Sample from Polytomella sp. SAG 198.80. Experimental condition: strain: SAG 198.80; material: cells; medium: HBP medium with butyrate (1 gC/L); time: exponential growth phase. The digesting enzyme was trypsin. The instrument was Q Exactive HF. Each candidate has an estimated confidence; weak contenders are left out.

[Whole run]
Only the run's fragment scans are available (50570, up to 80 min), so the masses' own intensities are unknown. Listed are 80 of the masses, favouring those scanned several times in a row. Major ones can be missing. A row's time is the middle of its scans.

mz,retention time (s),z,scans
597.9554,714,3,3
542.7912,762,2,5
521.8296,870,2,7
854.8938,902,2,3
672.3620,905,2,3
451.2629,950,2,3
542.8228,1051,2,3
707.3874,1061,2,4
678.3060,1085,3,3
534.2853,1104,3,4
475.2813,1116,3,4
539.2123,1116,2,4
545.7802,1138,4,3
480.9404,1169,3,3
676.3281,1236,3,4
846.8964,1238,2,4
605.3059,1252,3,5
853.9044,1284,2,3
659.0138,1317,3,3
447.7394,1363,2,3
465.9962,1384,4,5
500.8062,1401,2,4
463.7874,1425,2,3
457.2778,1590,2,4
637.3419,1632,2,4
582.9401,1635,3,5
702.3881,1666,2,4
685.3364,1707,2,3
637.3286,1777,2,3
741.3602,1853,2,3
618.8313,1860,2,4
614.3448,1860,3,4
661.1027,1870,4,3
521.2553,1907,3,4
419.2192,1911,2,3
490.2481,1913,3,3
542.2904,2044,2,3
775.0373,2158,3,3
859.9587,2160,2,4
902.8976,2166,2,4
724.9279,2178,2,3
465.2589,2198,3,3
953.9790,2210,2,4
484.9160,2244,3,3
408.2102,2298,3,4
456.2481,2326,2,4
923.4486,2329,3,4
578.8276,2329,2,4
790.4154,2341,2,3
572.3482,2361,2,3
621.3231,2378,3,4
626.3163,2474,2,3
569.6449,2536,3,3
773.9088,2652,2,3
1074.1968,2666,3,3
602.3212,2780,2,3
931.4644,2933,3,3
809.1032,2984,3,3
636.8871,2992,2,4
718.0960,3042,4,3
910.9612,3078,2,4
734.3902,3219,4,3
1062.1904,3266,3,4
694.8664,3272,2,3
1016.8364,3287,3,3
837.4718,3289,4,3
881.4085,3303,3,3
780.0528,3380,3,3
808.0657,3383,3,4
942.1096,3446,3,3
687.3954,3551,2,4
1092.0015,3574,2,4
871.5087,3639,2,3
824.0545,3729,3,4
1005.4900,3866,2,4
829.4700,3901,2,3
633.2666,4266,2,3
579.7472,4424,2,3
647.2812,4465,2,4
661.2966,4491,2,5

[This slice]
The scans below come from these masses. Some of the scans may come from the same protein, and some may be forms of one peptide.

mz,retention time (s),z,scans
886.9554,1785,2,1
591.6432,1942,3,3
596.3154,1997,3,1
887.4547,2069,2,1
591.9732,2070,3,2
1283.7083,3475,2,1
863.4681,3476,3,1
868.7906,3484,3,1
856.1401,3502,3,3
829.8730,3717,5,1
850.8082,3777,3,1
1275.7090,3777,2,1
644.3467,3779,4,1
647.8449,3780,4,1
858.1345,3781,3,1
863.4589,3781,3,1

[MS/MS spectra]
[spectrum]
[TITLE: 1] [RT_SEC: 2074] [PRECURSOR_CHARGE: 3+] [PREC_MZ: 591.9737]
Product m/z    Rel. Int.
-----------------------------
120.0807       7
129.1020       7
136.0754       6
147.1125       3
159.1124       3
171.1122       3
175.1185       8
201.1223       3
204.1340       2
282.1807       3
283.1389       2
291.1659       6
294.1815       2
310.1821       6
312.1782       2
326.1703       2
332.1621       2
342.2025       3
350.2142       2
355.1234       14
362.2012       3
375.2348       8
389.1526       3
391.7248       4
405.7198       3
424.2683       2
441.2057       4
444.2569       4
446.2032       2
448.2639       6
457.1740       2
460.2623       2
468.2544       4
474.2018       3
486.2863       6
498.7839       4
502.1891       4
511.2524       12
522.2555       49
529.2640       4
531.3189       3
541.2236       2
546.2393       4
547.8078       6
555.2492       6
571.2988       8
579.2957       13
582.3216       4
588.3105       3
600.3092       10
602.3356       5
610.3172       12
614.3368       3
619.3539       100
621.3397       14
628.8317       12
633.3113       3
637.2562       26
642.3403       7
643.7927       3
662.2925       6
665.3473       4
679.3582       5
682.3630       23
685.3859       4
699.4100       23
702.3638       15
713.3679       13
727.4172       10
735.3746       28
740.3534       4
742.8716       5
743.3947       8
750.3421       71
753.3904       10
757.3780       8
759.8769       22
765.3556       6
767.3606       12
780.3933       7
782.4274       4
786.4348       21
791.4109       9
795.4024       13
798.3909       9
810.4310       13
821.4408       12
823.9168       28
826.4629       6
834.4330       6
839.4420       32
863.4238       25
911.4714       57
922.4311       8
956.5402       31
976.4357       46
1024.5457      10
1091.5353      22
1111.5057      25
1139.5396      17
Likeliest peptide: TPAGDKLDLILN[Deamidated]C[Carbamidomethyl]ASGK, probability 98%
Protein: Enoyl reductase (ER) domain-containing protein (PPAR00522_LOCUS15430, A0A7S0VAU5, Polytomella parva)
Peak annotations: 147.11: y1, 204.13: y2, 291.17: y3, 362.20: y4, 637.26: y6, 750.34: y7, 863.42: y8, 1091.54: y10, 798.39: b8, 911.47: b9, 1024.55: b10, 129.10: y1-H2O, 665.35: b7-H2O, 780.39: b8-H2O, 171.11: a2, 342.20: int(LDL), 582.32: int(PAGDKL)

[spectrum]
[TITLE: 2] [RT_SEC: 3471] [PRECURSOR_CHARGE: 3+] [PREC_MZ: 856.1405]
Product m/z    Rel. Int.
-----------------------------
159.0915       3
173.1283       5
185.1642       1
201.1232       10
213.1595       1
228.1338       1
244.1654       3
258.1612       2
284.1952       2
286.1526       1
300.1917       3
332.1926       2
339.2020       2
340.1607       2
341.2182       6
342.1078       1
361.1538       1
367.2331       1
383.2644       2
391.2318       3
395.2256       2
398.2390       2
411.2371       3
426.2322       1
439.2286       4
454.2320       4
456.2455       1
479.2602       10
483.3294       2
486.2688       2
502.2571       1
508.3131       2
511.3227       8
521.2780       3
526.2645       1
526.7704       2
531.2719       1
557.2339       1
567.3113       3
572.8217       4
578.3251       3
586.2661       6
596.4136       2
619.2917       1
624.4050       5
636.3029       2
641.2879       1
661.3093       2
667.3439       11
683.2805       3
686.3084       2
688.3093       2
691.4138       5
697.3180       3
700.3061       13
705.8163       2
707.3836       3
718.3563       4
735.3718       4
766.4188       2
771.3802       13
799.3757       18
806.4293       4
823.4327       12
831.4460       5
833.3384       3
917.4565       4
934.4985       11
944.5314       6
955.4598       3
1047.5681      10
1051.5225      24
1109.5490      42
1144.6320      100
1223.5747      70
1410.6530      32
Likeliest peptide: LVQIGIPGGGAVM[Oxidation]NVPLQDLVFGQK, probability 98%
Protein: Enoyl reductase (ER) domain-containing protein (PPAR00522_LOCUS15430, A0A7S0VAU5, Polytomella parva)
Peak annotations: 332.19: y3, 479.26: y4, 578.33: y5, 691.41: y6, 806.43: y7, 934.50: y8, 1047.57: y9, 1144.63: y10, 572.82: y10^2+, 213.16: b2, 341.22: b3, 511.32: b5, 624.41: b6, 185.16: a2, 483.33: a5, 596.41: a6, 228.13: int(GAV), 284.20: int(IGI), 339.20: int(PLQ), 340.16: int(PGGGA), 361.15: int(VM[Oxidation]N), 398.24: int(VQIG), 439.23: int(PGGGAV), 454.23: int(PLQD), 456.25: int(QDLV), 567.31: int(PLQDL)

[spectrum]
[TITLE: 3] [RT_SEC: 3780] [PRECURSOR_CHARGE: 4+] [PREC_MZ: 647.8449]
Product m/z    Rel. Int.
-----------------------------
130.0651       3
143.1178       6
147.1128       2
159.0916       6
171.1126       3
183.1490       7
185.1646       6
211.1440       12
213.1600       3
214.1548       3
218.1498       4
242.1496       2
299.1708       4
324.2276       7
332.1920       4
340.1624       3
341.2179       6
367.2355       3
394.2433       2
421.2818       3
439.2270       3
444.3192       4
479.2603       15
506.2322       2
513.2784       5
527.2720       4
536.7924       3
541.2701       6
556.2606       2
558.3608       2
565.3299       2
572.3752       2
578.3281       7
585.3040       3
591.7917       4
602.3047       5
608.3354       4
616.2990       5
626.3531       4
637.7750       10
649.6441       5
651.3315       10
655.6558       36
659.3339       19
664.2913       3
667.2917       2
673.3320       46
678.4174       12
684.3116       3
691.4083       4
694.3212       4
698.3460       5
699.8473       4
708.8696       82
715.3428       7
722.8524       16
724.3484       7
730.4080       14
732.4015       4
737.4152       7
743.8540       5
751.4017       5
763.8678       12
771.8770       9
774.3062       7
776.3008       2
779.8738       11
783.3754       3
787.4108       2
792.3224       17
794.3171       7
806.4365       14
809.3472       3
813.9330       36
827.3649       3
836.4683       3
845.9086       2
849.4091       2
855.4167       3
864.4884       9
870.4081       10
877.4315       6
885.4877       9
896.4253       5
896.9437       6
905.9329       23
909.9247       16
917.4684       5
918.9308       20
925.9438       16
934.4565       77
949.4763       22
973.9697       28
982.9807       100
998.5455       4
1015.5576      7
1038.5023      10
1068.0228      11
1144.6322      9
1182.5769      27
Against scan 2, the neutral mass is about 21.95 Da heavier. Recurring here: scan 2's b2, b3, y3, y4, y5 and y6.
Likeliest peptide: LVQIGIPGGGAVMNVPLQDLVFGQK with a calcium ion in place of two protons (+37.947 Da); the site is not settled, probability 90%
Protein: Enoyl reductase (ER) domain-containing protein (PPAR00522_LOCUS15430, A0A7S0VAU5, Polytomella parva)
Peak annotations: 147.11: y1, 332.19: y3, 479.26: y4, 578.33: y5, 691.41: y6, 1182.58: y10, 591.79: y10^2+, 698.35: y12^2+, 763.87: y13^2+, 877.43: y16^2+, 905.93: y17^2+, 934.46: y18^2+, 982.98: y19^2+, 1068.02: y21^2+, 213.16: b2, 341.22: b3, 827.36: y7-NH3, 896.94: y17-H2O^2+, 925.94: y18-NH3^2+, 973.97: y19-H2O^2+, 185.16: a2, 299.17: int(QIG), 340.16: int(PGGGA), 439.23: int(PGGGAV)

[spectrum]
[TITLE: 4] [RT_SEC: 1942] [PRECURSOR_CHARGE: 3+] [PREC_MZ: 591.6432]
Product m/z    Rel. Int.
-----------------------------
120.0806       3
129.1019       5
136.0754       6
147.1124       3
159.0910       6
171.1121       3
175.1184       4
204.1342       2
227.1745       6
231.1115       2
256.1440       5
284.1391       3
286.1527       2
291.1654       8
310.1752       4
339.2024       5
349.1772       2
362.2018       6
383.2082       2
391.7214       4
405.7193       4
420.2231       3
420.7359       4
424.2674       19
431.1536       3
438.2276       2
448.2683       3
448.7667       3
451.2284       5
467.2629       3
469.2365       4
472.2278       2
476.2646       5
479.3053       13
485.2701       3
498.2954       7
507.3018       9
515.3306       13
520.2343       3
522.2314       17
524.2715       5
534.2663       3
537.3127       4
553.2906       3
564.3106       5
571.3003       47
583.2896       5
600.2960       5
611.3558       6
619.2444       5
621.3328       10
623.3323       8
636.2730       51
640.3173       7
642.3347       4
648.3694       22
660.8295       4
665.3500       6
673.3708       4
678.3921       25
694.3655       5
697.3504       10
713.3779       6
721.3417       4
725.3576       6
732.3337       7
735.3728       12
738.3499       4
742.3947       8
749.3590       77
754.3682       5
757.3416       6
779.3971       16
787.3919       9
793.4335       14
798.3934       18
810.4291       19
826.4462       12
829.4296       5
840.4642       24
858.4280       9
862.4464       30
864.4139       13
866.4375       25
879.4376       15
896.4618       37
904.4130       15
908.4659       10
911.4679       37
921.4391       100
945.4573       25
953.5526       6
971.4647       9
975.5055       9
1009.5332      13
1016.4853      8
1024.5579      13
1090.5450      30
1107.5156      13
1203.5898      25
Against scan 1, this peptide measures about 0.99 Da lighter. Shared peaks include scan 1's b8, b9, b10, y1, y2, y3 and y4. Moved by the same mass: that scan's y6 to 636.27, y7 to 749.36, y8 to 862.45, y10 to 1090.55.
Likeliest peptide: TPAGDKLDLILNC[Carbamidomethyl]ASGK, probability 99%
Protein: Enoyl reductase (ER) domain-containing protein (PPAR00522_LOCUS15430, A0A7S0VAU5, Polytomella parva)
Peak annotations: 147.11: y1, 204.13: y2, 291.17: y3, 362.20: y4, 522.23: y5, 636.27: y6, 749.36: y7, 862.45: y8, 1090.55: y10, 798.39: b8, 911.47: b9, 1024.56: b10, 129.10: y1-H2O, 619.24: y6-NH3, 732.33: y7-NH3, 779.40: y15-NH3^2+, 665.35: b7-H2O, 697.35: b13-H2O^2+, 171.11: a2, 469.24: int(PAGDK)

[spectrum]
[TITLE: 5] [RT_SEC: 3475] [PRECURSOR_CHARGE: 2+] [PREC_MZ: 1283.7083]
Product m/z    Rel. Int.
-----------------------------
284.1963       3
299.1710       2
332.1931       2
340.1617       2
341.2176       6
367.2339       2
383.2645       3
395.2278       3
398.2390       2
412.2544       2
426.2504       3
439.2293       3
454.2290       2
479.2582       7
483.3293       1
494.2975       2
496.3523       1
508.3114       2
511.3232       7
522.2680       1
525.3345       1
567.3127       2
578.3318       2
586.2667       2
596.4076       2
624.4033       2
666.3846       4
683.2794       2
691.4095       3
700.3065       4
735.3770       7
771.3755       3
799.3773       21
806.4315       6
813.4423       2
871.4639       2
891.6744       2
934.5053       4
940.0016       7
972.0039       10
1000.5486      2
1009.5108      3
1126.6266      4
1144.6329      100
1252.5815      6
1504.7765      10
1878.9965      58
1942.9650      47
Same neutral mass as scan 2, in a different charge state and at about the same time. Shared peaks include that scan's b6, y3, y4, y5, y6, y7, y8 and y10.
Likeliest peptide: LVQIGIPGGGAVM[Oxidation]NVPLQDLVFGQK, probability 90%
Protein: Enoyl reductase (ER) domain-containing protein (PPAR00522_LOCUS15430, A0A7S0VAU5, Polytomella parva)
Peak annotations: 332.19: y3, 479.26: y4, 578.33: y5, 691.41: y6, 806.43: y7, 934.51: y8, 1144.63: y10, 1504.78: y13, 972.00: y19^2+, 341.22: b3, 511.32: b5, 624.40: b6, 1126.63: y10-H2O, 1879.00: y19-CH4SO, 940.00: y19-CH4SO^2+, 494.30: b5-NH3, 483.33: a5, 596.41: a6, 284.20: int(IGI), 299.17: int(QIG), 340.16: int(PGGGA), 398.24: int(VQIG), 412.25: int(QIGI), 439.23: int(PGGGAV), 454.23: int(PLQD), 567.31: int(PLQDL), 666.38: int(PLQDLV)

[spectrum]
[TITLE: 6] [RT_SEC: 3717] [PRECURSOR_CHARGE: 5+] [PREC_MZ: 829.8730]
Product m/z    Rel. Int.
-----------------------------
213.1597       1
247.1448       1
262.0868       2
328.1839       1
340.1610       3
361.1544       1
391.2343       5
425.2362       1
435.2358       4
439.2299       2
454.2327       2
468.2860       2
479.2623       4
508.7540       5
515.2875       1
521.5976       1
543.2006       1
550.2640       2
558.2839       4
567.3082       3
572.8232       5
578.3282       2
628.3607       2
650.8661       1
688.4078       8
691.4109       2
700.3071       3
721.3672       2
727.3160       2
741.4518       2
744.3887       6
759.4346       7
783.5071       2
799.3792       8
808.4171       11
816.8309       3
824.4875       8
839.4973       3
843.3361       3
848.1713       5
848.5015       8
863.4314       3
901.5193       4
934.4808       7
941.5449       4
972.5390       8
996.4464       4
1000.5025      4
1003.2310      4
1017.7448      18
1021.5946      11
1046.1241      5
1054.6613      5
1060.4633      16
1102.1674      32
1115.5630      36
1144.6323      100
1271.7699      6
Relative to scan 5, the neutral mass is about 1578.93 Da heavier. The peaks in common include scan 5's y4, y5, y6 and y10.
Likeliest peptide: IDTGKLLSLLKPDGKLVQIGIPGGGAVM[Oxidation]NVPLQDLVFGQK, probability 90%
Protein: Enoyl reductase (ER) domain-containing protein (PPAR00522_LOCUS15430, A0A7S0VAU5, Polytomella parva)
Peak annotations: 479.26: y4, 578.33: y5, 691.41: y6, 934.48: y8, 1144.63: y10, 572.82: y10^2+, 515.29: b5, 628.36: b6, 741.45: b7, 1054.66: b10, 1102.17: b21^2+, 824.49: b25^3+, 1271.77: b26^2+, 848.17: b26^3+, 744.39: y13-NH3^2+, 213.16: int(LV), 247.14: int(VF), 262.09: int(M[Oxidation]N), 328.18: int(DLV), 340.16: int(PGGGA), 361.15: int(VM[Oxidation]N), 439.23: int(PGGGAV), 454.23: int(PLQD), 848.50: b26^3+ isotope

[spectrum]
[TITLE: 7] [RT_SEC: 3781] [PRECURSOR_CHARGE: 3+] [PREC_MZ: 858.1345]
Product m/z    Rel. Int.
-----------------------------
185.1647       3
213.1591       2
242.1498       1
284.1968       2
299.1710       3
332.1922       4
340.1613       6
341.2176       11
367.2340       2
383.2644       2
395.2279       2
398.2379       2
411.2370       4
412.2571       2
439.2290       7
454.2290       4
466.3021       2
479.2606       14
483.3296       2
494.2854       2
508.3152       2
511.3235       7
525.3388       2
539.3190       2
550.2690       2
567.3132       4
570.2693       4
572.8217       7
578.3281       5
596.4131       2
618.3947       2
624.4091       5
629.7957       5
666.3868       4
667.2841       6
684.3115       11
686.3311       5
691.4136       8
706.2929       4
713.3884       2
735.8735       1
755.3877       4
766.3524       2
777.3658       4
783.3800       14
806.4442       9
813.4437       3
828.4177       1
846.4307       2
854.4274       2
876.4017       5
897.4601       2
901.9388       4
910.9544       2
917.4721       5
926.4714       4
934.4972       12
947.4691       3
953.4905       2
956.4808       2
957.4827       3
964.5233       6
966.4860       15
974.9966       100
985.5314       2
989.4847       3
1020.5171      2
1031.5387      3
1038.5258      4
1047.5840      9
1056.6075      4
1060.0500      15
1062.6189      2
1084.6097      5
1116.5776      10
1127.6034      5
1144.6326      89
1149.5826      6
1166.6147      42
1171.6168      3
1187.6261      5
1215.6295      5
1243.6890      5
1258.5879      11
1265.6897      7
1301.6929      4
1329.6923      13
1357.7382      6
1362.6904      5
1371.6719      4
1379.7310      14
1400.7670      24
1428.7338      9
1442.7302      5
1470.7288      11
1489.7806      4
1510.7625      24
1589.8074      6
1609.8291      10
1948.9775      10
Likeliest peptide: unknown

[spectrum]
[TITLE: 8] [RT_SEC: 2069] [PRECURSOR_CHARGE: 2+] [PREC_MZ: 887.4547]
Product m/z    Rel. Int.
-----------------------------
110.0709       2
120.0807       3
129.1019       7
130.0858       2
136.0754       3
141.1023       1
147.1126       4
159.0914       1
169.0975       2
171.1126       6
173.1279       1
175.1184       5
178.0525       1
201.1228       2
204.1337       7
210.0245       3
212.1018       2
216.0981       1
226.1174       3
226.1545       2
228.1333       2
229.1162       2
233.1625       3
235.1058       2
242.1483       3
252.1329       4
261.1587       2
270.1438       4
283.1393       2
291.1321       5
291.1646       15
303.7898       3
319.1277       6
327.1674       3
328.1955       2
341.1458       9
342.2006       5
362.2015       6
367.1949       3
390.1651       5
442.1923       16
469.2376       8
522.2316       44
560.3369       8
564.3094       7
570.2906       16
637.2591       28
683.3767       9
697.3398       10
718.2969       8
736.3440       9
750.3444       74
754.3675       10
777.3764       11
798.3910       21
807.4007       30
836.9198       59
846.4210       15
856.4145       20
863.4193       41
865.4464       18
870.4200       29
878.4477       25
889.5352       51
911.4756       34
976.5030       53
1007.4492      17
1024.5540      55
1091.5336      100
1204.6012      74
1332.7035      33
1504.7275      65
Same neutral mass as scan 1, at another charge and at about the same time. The peaks in common include that scan's y1, y2, y3, y4, y6, y7, y8 and y10.
Likeliest peptide: TPAGDKLDLILN[Deamidated]C[Carbamidomethyl]ASGK, probability 99%
Protein: Enoyl reductase (ER) domain-containing protein (PPAR00522_LOCUS15430, A0A7S0VAU5, Polytomella parva)
Peak annotations: 147.11: y1, 204.13: y2, 291.16: y3, 362.20: y4, 522.23: y5, 637.26: y6, 750.34: y7, 863.42: y8, 976.50: y9, 1091.53: y10, 1204.60: y11, 1332.70: y12, 836.92: y16^2+, 270.14: b3, 327.17: b4, 442.19: b5, 570.29: b6, 683.38: b7, 798.39: b8, 911.48: b9, 1024.55: b10, 129.10: y1-H2O, 130.09: y1-NH3, 252.13: b3-H2O, 777.38: b15-NH3^2+, 171.11: a2, 242.15: a3, 878.45: prec-H2O^2+, 141.10: int(PA-CO), 169.10: int(PA), 201.12: int(LD-CO), 216.10: int(ASG), 226.12: int(PAG), 229.12: int(LD), 341.15: int(PAGD), 342.20: int(LDL), 469.24: int(PAGDK)

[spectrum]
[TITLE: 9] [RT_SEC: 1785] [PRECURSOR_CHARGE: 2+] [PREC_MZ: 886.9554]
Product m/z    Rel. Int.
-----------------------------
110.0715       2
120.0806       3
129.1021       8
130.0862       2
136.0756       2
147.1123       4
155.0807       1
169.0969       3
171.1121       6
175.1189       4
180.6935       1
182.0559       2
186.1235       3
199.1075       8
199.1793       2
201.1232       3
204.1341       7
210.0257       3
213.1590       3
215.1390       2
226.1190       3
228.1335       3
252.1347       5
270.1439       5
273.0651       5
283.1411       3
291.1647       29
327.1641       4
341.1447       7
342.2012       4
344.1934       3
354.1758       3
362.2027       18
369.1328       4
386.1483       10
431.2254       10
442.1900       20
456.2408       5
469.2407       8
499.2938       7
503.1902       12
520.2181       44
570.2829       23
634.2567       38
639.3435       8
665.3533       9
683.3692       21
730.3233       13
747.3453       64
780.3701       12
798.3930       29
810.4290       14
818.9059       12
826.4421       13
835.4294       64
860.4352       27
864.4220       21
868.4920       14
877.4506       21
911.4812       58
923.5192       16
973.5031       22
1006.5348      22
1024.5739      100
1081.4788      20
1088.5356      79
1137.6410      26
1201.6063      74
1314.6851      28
The same neutral mass as scan 4, at another charge, but 3 min earlier. The peaks in common include that scan's b8, b9, b10, y1, y2, y3 and y4.
Likeliest peptide: TPAGDKLDLILNC[Carbamidomethyl]ASGK, probability 90%
Protein: Enoyl reductase (ER) domain-containing protein (PPAR00522_LOCUS15430, A0A7S0VAU5, Polytomella parva)
Peak annotations: 147.11: y1, 204.13: y2, 291.16: y3, 362.20: y4, 199.11: b2, 270.14: b3, 327.16: b4, 442.19: b5, 570.28: b6, 683.37: b7, 798.39: b8, 911.48: b9, 456.24: b9^2+, 1024.57: b10, 1137.64: b11, 129.10: y1-H2O, 130.09: y1-NH3, 186.12: y2-H2O, 344.19: y4-H2O, 1314.69: y12-NH3, 252.13: b3-H2O, 665.35: b7-H2O, 171.11: a2, 226.12: int(PAG), 341.14: int(PAGD), 342.20: int(LDL), 469.24: int(PAGDK)

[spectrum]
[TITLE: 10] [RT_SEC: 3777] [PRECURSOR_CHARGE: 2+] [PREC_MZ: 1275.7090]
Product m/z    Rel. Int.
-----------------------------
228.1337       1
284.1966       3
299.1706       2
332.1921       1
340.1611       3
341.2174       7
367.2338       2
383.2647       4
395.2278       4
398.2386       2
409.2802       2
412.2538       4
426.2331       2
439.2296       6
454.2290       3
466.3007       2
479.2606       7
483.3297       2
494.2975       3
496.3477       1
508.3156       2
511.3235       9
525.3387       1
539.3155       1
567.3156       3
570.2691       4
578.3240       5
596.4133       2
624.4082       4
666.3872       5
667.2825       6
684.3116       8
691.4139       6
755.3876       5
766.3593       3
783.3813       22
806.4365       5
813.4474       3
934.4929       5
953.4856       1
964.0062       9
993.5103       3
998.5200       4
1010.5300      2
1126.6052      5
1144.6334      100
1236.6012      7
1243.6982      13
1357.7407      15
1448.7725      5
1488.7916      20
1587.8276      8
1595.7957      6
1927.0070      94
Relative to scan 2, this peptide measures about 16.00 Da lighter. Recurring here: scan 2's b6, y3, y4, y5, y6, y7, y8 and y10.
Likeliest peptide: LVQIGIPGGGAVMNVPLQDLVFGQK, probability 98%
Protein: Enoyl reductase (ER) domain-containing protein (PPAR00522_LOCUS15430, A0A7S0VAU5, Polytomella parva)
Peak annotations: 332.19: y3, 479.26: y4, 578.32: y5, 691.41: y6, 806.44: y7, 934.49: y8, 1144.63: y10, 1243.70: y11, 1357.74: y12, 1488.79: y13, 1587.83: y14, 1927.01: y19, 964.01: y19^2+, 341.22: b3, 511.32: b5, 624.41: b6, 1126.61: y10-H2O, 494.30: b5-NH3, 483.33: a5, 596.41: a6, 228.13: int(VQ), 284.20: int(IGI), 299.17: int(QIG), 340.16: int(PGGGA), 398.24: int(VQIG), 412.25: int(QIGI), 439.23: int(PGGGAV), 454.23: int(PLQD), 567.32: int(PLQDL)

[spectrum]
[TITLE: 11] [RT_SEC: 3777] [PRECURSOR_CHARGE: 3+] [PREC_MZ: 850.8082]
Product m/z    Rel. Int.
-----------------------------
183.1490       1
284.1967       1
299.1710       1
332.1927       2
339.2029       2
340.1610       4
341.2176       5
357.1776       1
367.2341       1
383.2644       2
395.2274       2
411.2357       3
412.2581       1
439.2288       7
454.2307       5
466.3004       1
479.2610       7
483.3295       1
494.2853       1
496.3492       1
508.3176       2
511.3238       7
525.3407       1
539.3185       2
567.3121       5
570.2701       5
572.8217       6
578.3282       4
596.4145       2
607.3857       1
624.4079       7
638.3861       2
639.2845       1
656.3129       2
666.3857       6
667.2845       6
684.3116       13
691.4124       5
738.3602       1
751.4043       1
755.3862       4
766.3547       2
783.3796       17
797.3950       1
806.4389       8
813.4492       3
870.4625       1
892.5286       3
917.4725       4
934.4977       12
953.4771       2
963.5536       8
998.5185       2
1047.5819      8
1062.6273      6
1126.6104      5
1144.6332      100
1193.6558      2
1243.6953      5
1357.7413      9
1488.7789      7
The same neutral mass as scan 10, at another charge and at about the same time. Shared peaks include that scan's y5, y6, y7, y8, y10, y11, y12 and y13.
Likeliest peptide: LVQIGIPGGGAVMNVPLQDLVFGQK, probability 99%
Protein: Enoyl reductase (ER) domain-containing protein (PPAR00522_LOCUS15430, A0A7S0VAU5, Polytomella parva)
Peak annotations: 332.19: y3, 479.26: y4, 578.33: y5, 691.41: y6, 806.44: y7, 934.50: y8, 1047.58: y9, 1144.63: y10, 572.82: y10^2+, 1243.70: y11, 1357.74: y12, 1488.78: y13, 341.22: b3, 511.32: b5, 624.41: b6, 892.53: b10, 963.55: b11, 1062.63: b12, 1193.66: b13, 917.47: y8-NH3, 1126.61: y10-H2O, 607.39: b6-NH3, 483.33: a5, 596.41: a6, 284.20: int(IGI), 299.17: int(QIG), 339.20: int(PLQ), 340.16: int(PGGGA), 357.18: int(LQD), 439.23: int(PGGGAV), 454.23: int(PLQD), 567.31: int(PLQDL)

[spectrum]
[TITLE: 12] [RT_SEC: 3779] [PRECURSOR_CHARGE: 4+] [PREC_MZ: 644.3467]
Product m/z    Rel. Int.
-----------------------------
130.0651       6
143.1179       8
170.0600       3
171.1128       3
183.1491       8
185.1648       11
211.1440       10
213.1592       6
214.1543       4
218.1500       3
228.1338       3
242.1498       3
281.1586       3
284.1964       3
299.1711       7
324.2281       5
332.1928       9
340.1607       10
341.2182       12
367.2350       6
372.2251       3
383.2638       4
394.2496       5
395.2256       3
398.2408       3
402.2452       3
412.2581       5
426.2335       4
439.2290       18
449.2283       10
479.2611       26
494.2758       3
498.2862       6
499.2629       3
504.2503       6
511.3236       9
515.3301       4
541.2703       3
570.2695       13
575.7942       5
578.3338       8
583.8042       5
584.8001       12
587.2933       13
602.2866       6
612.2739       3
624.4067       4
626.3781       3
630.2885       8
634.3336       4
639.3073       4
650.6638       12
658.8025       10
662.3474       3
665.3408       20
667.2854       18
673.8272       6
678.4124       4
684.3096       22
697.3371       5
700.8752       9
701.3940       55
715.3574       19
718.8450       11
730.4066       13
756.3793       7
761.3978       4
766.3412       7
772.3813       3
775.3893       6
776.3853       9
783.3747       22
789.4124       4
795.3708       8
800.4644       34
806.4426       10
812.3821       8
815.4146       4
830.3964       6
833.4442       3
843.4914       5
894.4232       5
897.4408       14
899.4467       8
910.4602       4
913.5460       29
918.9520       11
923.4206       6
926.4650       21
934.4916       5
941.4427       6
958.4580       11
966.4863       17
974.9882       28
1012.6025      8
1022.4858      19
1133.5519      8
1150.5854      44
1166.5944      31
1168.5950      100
Likeliest peptide: LVQIGIPGGGAVMNVPLQDLVFGQK and an aluminium ion in place of three protons (+23.958 Da), position not fixed by the fragments, probability 40%
Protein: Enoyl reductase (ER) domain-containing protein (PPAR00522_LOCUS15430, A0A7S0VAU5, Polytomella parva), if the peptide is right
Peak annotations: 332.19: y3, 479.26: y4, 578.33: y5, 830.40: y7, 958.46: y8, 1168.60: y10, 584.80: y10^2+, 634.33: y11^2+, 213.16: b2, 341.22: b3, 511.32: b5, 624.41: b6, 281.16: y5-NH3^2+, 812.38: y7-H2O, 1150.59: y10-H2O, 575.79: y10-H2O^2+, 918.95: y18-NH3^2+, 185.16: a2, 228.13: int(GAV), 284.20: int(IGI), 299.17: int(QIG), 340.16: int(PGGGA), 398.24: int(VQIG), 412.26: int(QIGI), 439.23: int(PGGGAV)

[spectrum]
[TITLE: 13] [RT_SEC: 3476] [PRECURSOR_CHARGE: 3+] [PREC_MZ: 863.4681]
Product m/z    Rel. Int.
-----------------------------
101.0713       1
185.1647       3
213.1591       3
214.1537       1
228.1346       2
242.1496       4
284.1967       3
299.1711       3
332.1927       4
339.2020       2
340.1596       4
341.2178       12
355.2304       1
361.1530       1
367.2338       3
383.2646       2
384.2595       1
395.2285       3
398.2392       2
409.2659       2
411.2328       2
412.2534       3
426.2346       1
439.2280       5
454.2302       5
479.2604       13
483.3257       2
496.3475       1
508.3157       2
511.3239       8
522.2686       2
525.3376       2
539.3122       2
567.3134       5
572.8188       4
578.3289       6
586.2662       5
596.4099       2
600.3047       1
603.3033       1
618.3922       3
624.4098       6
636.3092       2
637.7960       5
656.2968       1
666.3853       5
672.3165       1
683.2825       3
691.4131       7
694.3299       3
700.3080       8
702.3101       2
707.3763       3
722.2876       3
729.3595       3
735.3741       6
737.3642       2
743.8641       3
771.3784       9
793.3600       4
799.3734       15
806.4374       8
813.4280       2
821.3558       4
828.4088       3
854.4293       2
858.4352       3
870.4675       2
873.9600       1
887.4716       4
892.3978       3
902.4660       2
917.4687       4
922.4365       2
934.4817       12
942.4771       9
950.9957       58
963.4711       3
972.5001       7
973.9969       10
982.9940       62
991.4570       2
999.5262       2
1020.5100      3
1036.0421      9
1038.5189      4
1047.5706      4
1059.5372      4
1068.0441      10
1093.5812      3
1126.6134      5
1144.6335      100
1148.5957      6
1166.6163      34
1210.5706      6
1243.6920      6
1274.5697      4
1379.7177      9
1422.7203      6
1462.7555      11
Likeliest peptide: unknown

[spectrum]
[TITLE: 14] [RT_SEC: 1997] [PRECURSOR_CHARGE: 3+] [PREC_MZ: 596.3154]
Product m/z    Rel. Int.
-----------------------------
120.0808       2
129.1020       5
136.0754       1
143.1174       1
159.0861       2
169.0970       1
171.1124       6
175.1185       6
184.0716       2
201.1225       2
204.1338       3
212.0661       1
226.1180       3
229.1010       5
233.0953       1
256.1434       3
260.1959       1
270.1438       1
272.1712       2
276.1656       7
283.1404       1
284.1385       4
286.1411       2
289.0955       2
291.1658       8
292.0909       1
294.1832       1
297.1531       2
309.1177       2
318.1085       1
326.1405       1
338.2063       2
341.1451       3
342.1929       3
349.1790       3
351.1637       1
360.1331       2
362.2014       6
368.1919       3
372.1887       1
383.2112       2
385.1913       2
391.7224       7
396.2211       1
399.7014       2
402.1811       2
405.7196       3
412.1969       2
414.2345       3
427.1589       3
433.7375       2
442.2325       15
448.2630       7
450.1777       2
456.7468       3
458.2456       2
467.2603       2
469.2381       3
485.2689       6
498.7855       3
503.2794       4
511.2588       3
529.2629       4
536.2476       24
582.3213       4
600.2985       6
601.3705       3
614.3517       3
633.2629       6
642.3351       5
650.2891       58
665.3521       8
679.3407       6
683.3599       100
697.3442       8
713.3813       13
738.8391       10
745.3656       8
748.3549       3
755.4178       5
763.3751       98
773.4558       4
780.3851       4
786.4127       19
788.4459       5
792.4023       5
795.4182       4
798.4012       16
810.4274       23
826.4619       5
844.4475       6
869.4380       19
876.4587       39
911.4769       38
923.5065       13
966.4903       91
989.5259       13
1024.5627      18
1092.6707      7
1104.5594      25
Relative to scan 4, the neutral mass is about 14.02 Da heavier. Recurring here: scan 4's b8, b9, b10, y2, y3 and y4. Shifted by that mass: that scan's y5 to 536.25, y6 to 650.29, y7 to 763.38, y8 to 876.46, y10 to 1104.56.
Likeliest peptide: TPAGDKLDLILNC[Propionamide]ASGK, probability 90%
Protein: Enoyl reductase (ER) domain-containing protein (PPAR00522_LOCUS15430, A0A7S0VAU5, Polytomella parva)
Peak annotations: 204.13: y2, 291.17: y3, 362.20: y4, 536.25: y5, 650.29: y6, 763.38: y7, 876.46: y8, 989.53: y9, 1104.56: y10, 270.14: b3, 683.36: b7, 342.19: b7^2+, 798.40: b8, 399.70: b8^2+, 911.48: b9, 1024.56: b10, 713.38: b13^2+, 792.40: b15^2+, 129.10: y1-H2O, 633.26: y6-NH3, 745.37: y7-H2O, 786.41: y15-NH3^2+, 665.35: b7-H2O, 780.39: b8-H2O, 171.11: a2, 169.10: int(PA), 226.12: int(PAG), 289.10: int(NC[Propionamide]), 341.15: int(PAGD), 360.13: int(NC[Propionamide]A), 372.19: int(AGDK), 402.18: int(LNC[Propionamide]), 414.23: int(GDKL), 469.24: int(PAGDK), 582.32: int(PAGDKL)

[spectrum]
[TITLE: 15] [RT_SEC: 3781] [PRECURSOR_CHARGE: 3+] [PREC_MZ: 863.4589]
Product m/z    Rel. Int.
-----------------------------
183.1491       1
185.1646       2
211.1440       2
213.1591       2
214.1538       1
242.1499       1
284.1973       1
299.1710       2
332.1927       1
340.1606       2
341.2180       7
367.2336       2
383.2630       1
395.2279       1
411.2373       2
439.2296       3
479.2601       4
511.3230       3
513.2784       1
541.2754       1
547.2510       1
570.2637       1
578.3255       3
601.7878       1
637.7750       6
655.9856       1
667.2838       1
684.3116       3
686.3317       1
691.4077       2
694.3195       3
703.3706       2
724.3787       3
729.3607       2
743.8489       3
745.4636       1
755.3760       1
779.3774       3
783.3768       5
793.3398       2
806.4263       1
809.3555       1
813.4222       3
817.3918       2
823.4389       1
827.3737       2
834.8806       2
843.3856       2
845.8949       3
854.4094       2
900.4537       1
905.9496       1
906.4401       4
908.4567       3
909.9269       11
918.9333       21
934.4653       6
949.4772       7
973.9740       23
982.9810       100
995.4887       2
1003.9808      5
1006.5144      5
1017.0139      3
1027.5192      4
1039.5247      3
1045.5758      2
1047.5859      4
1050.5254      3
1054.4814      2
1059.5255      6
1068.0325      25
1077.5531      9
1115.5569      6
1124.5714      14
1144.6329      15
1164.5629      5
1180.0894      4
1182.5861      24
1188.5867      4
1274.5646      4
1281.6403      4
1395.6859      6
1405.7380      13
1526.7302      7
Likeliest peptide: no reliable match

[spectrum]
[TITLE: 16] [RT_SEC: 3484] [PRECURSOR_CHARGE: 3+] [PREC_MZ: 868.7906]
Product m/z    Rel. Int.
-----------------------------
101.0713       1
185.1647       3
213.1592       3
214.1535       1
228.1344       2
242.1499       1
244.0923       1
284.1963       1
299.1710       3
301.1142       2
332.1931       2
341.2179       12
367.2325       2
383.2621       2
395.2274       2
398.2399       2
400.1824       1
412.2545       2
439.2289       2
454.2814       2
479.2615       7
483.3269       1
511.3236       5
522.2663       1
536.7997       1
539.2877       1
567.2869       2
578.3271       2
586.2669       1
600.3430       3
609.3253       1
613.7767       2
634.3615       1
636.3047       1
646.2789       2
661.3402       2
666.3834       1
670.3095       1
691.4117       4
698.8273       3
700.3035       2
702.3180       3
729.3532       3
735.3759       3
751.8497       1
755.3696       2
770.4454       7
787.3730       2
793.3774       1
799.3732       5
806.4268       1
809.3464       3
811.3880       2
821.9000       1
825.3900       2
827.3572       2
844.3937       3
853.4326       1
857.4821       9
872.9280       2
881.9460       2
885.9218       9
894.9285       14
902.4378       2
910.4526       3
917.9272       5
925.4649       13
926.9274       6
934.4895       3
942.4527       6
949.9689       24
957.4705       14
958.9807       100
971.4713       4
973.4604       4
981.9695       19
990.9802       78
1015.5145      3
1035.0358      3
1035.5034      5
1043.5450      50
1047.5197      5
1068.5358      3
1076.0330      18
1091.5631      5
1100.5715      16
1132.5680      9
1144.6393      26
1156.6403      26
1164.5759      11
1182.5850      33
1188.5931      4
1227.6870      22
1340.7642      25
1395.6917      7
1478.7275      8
Against scan 5, the neutral mass is about 37.95 Da heavier. The peaks in common include scan 5's b3, b5, y3, y4, y5 and y6. Moved by the same mass, divided by the ion's charge: that scan's y7 to 844.39, y10 to 1182.59, y19^2+ to 990.98.
Likeliest peptide: LVQIGIPGGGAVM[Oxidation]NVPLQDLVFGQK with a potassium ion in place of a proton (+37.956 Da); the site is not settled, probability 85%
Protein: Enoyl reductase (ER) domain-containing protein (PPAR00522_LOCUS15430, A0A7S0VAU5, Polytomella parva)
Peak annotations: 332.19: y3, 479.26: y4, 578.33: y5, 691.41: y6, 844.39: y7, 1182.59: y10, 1395.69: y12, 942.45: y18^2+, 990.98: y19^2+, 1047.52: y20^2+, 1076.03: y21^2+, 1132.57: y22^2+, 213.16: b2, 341.22: b3, 511.32: b5, 827.36: y7-NH3, 1164.58: y10-H2O, 1478.73: y13-CH4SO, 910.45: y18-CH4SO^2+, 958.98: y19-CH4SO^2+, 981.97: y19-H2O^2+, 1100.57: y22-CH4SO^2+, 185.16: a2, 483.33: a5, 228.13: int(GAV), 284.20: int(IGI), 299.17: int(QIG), 398.24: int(VQIG), 412.25: int(QIGI), 439.23: int(PGGGAV), 101.07: Q immonium

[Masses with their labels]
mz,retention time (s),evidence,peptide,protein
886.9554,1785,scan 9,TPAGDKLDLILNC[Carbamidomethyl]ASGK,Enoyl reductase (ER) domain-containing protein (A0A7S0VAU5)
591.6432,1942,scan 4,TPAGDKLDLILNC[Carbamidomethyl]ASGK,Enoyl reductase (ER) domain-containing protein (A0A7S0VAU5)
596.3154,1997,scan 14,TPAGDKLDLILNC[Propionamide]ASGK,Enoyl reductase (ER) domain-containing protein (A0A7S0VAU5)
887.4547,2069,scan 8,TPAGDKLDLILN[Deamidated]C[Carbamidomethyl]ASGK,Enoyl reductase (ER) domain-containing protein (A0A7S0VAU5)
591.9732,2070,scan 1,TPAGDKLDLILN[Deamidated]C[Carbamidomethyl]ASGK,Enoyl reductase (ER) domain-containing protein (A0A7S0VAU5)
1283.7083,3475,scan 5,LVQIGIPGGGAVM[Oxidation]NVPLQDLVFGQK,Enoyl reductase (ER) domain-containing protein (A0A7S0VAU5)
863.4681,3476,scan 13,unlabelled,-
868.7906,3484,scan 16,"LVQIGIPGGGAVM[Oxidation]NVPLQDLVFGQK plus a potassium ion in place of a proton (+37.956 Da), site not determined",Enoyl reductase (ER) domain-containing protein (A0A7S0VAU5)
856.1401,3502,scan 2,LVQIGIPGGGAVM[Oxidation]NVPLQDLVFGQK,Enoyl reductase (ER) domain-containing protein (A0A7S0VAU5)
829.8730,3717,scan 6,IDTGKLLSLLKPDGKLVQIGIPGGGAVM[Oxidation]NVPLQDLVFGQK,Enoyl reductase (ER) domain-containing protein (A0A7S0VAU5)
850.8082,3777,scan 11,LVQIGIPGGGAVMNVPLQDLVFGQK,Enoyl reductase (ER) domain-containing protein (A0A7S0VAU5)
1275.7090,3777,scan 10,LVQIGIPGGGAVMNVPLQDLVFGQK,Enoyl reductase (ER) domain-containing protein (A0A7S0VAU5)
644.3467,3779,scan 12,LVQIGIPGGGAVMNVPLQDLVFGQK + an aluminium ion in place of three protons (+23.958 Da) (site open) (only a guess),"Enoyl reductase (ER) domain-containing protein (A0A7S0VAU5), if the peptide is right"
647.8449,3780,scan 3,"LVQIGIPGGGAVMNVPLQDLVFGQK plus a calcium ion in place of two protons (+37.947 Da), site not determined",Enoyl reductase (ER) domain-containing protein (A0A7S0VAU5)
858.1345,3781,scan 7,unlabelled,-
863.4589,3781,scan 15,unlabelled,-

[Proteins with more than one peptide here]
- Scans 1, 2, 3, 4, 5, 6, 8, 9, 10, 11, 14 and 16: 3 peptides of Enoyl reductase (ER) domain-containing protein (PPAR00522_LOCUS15430, A0A7S0VAU5, Polytomella parva). These scans cover residues 307-363 of its 425 residues. Scan 12 may belong here too.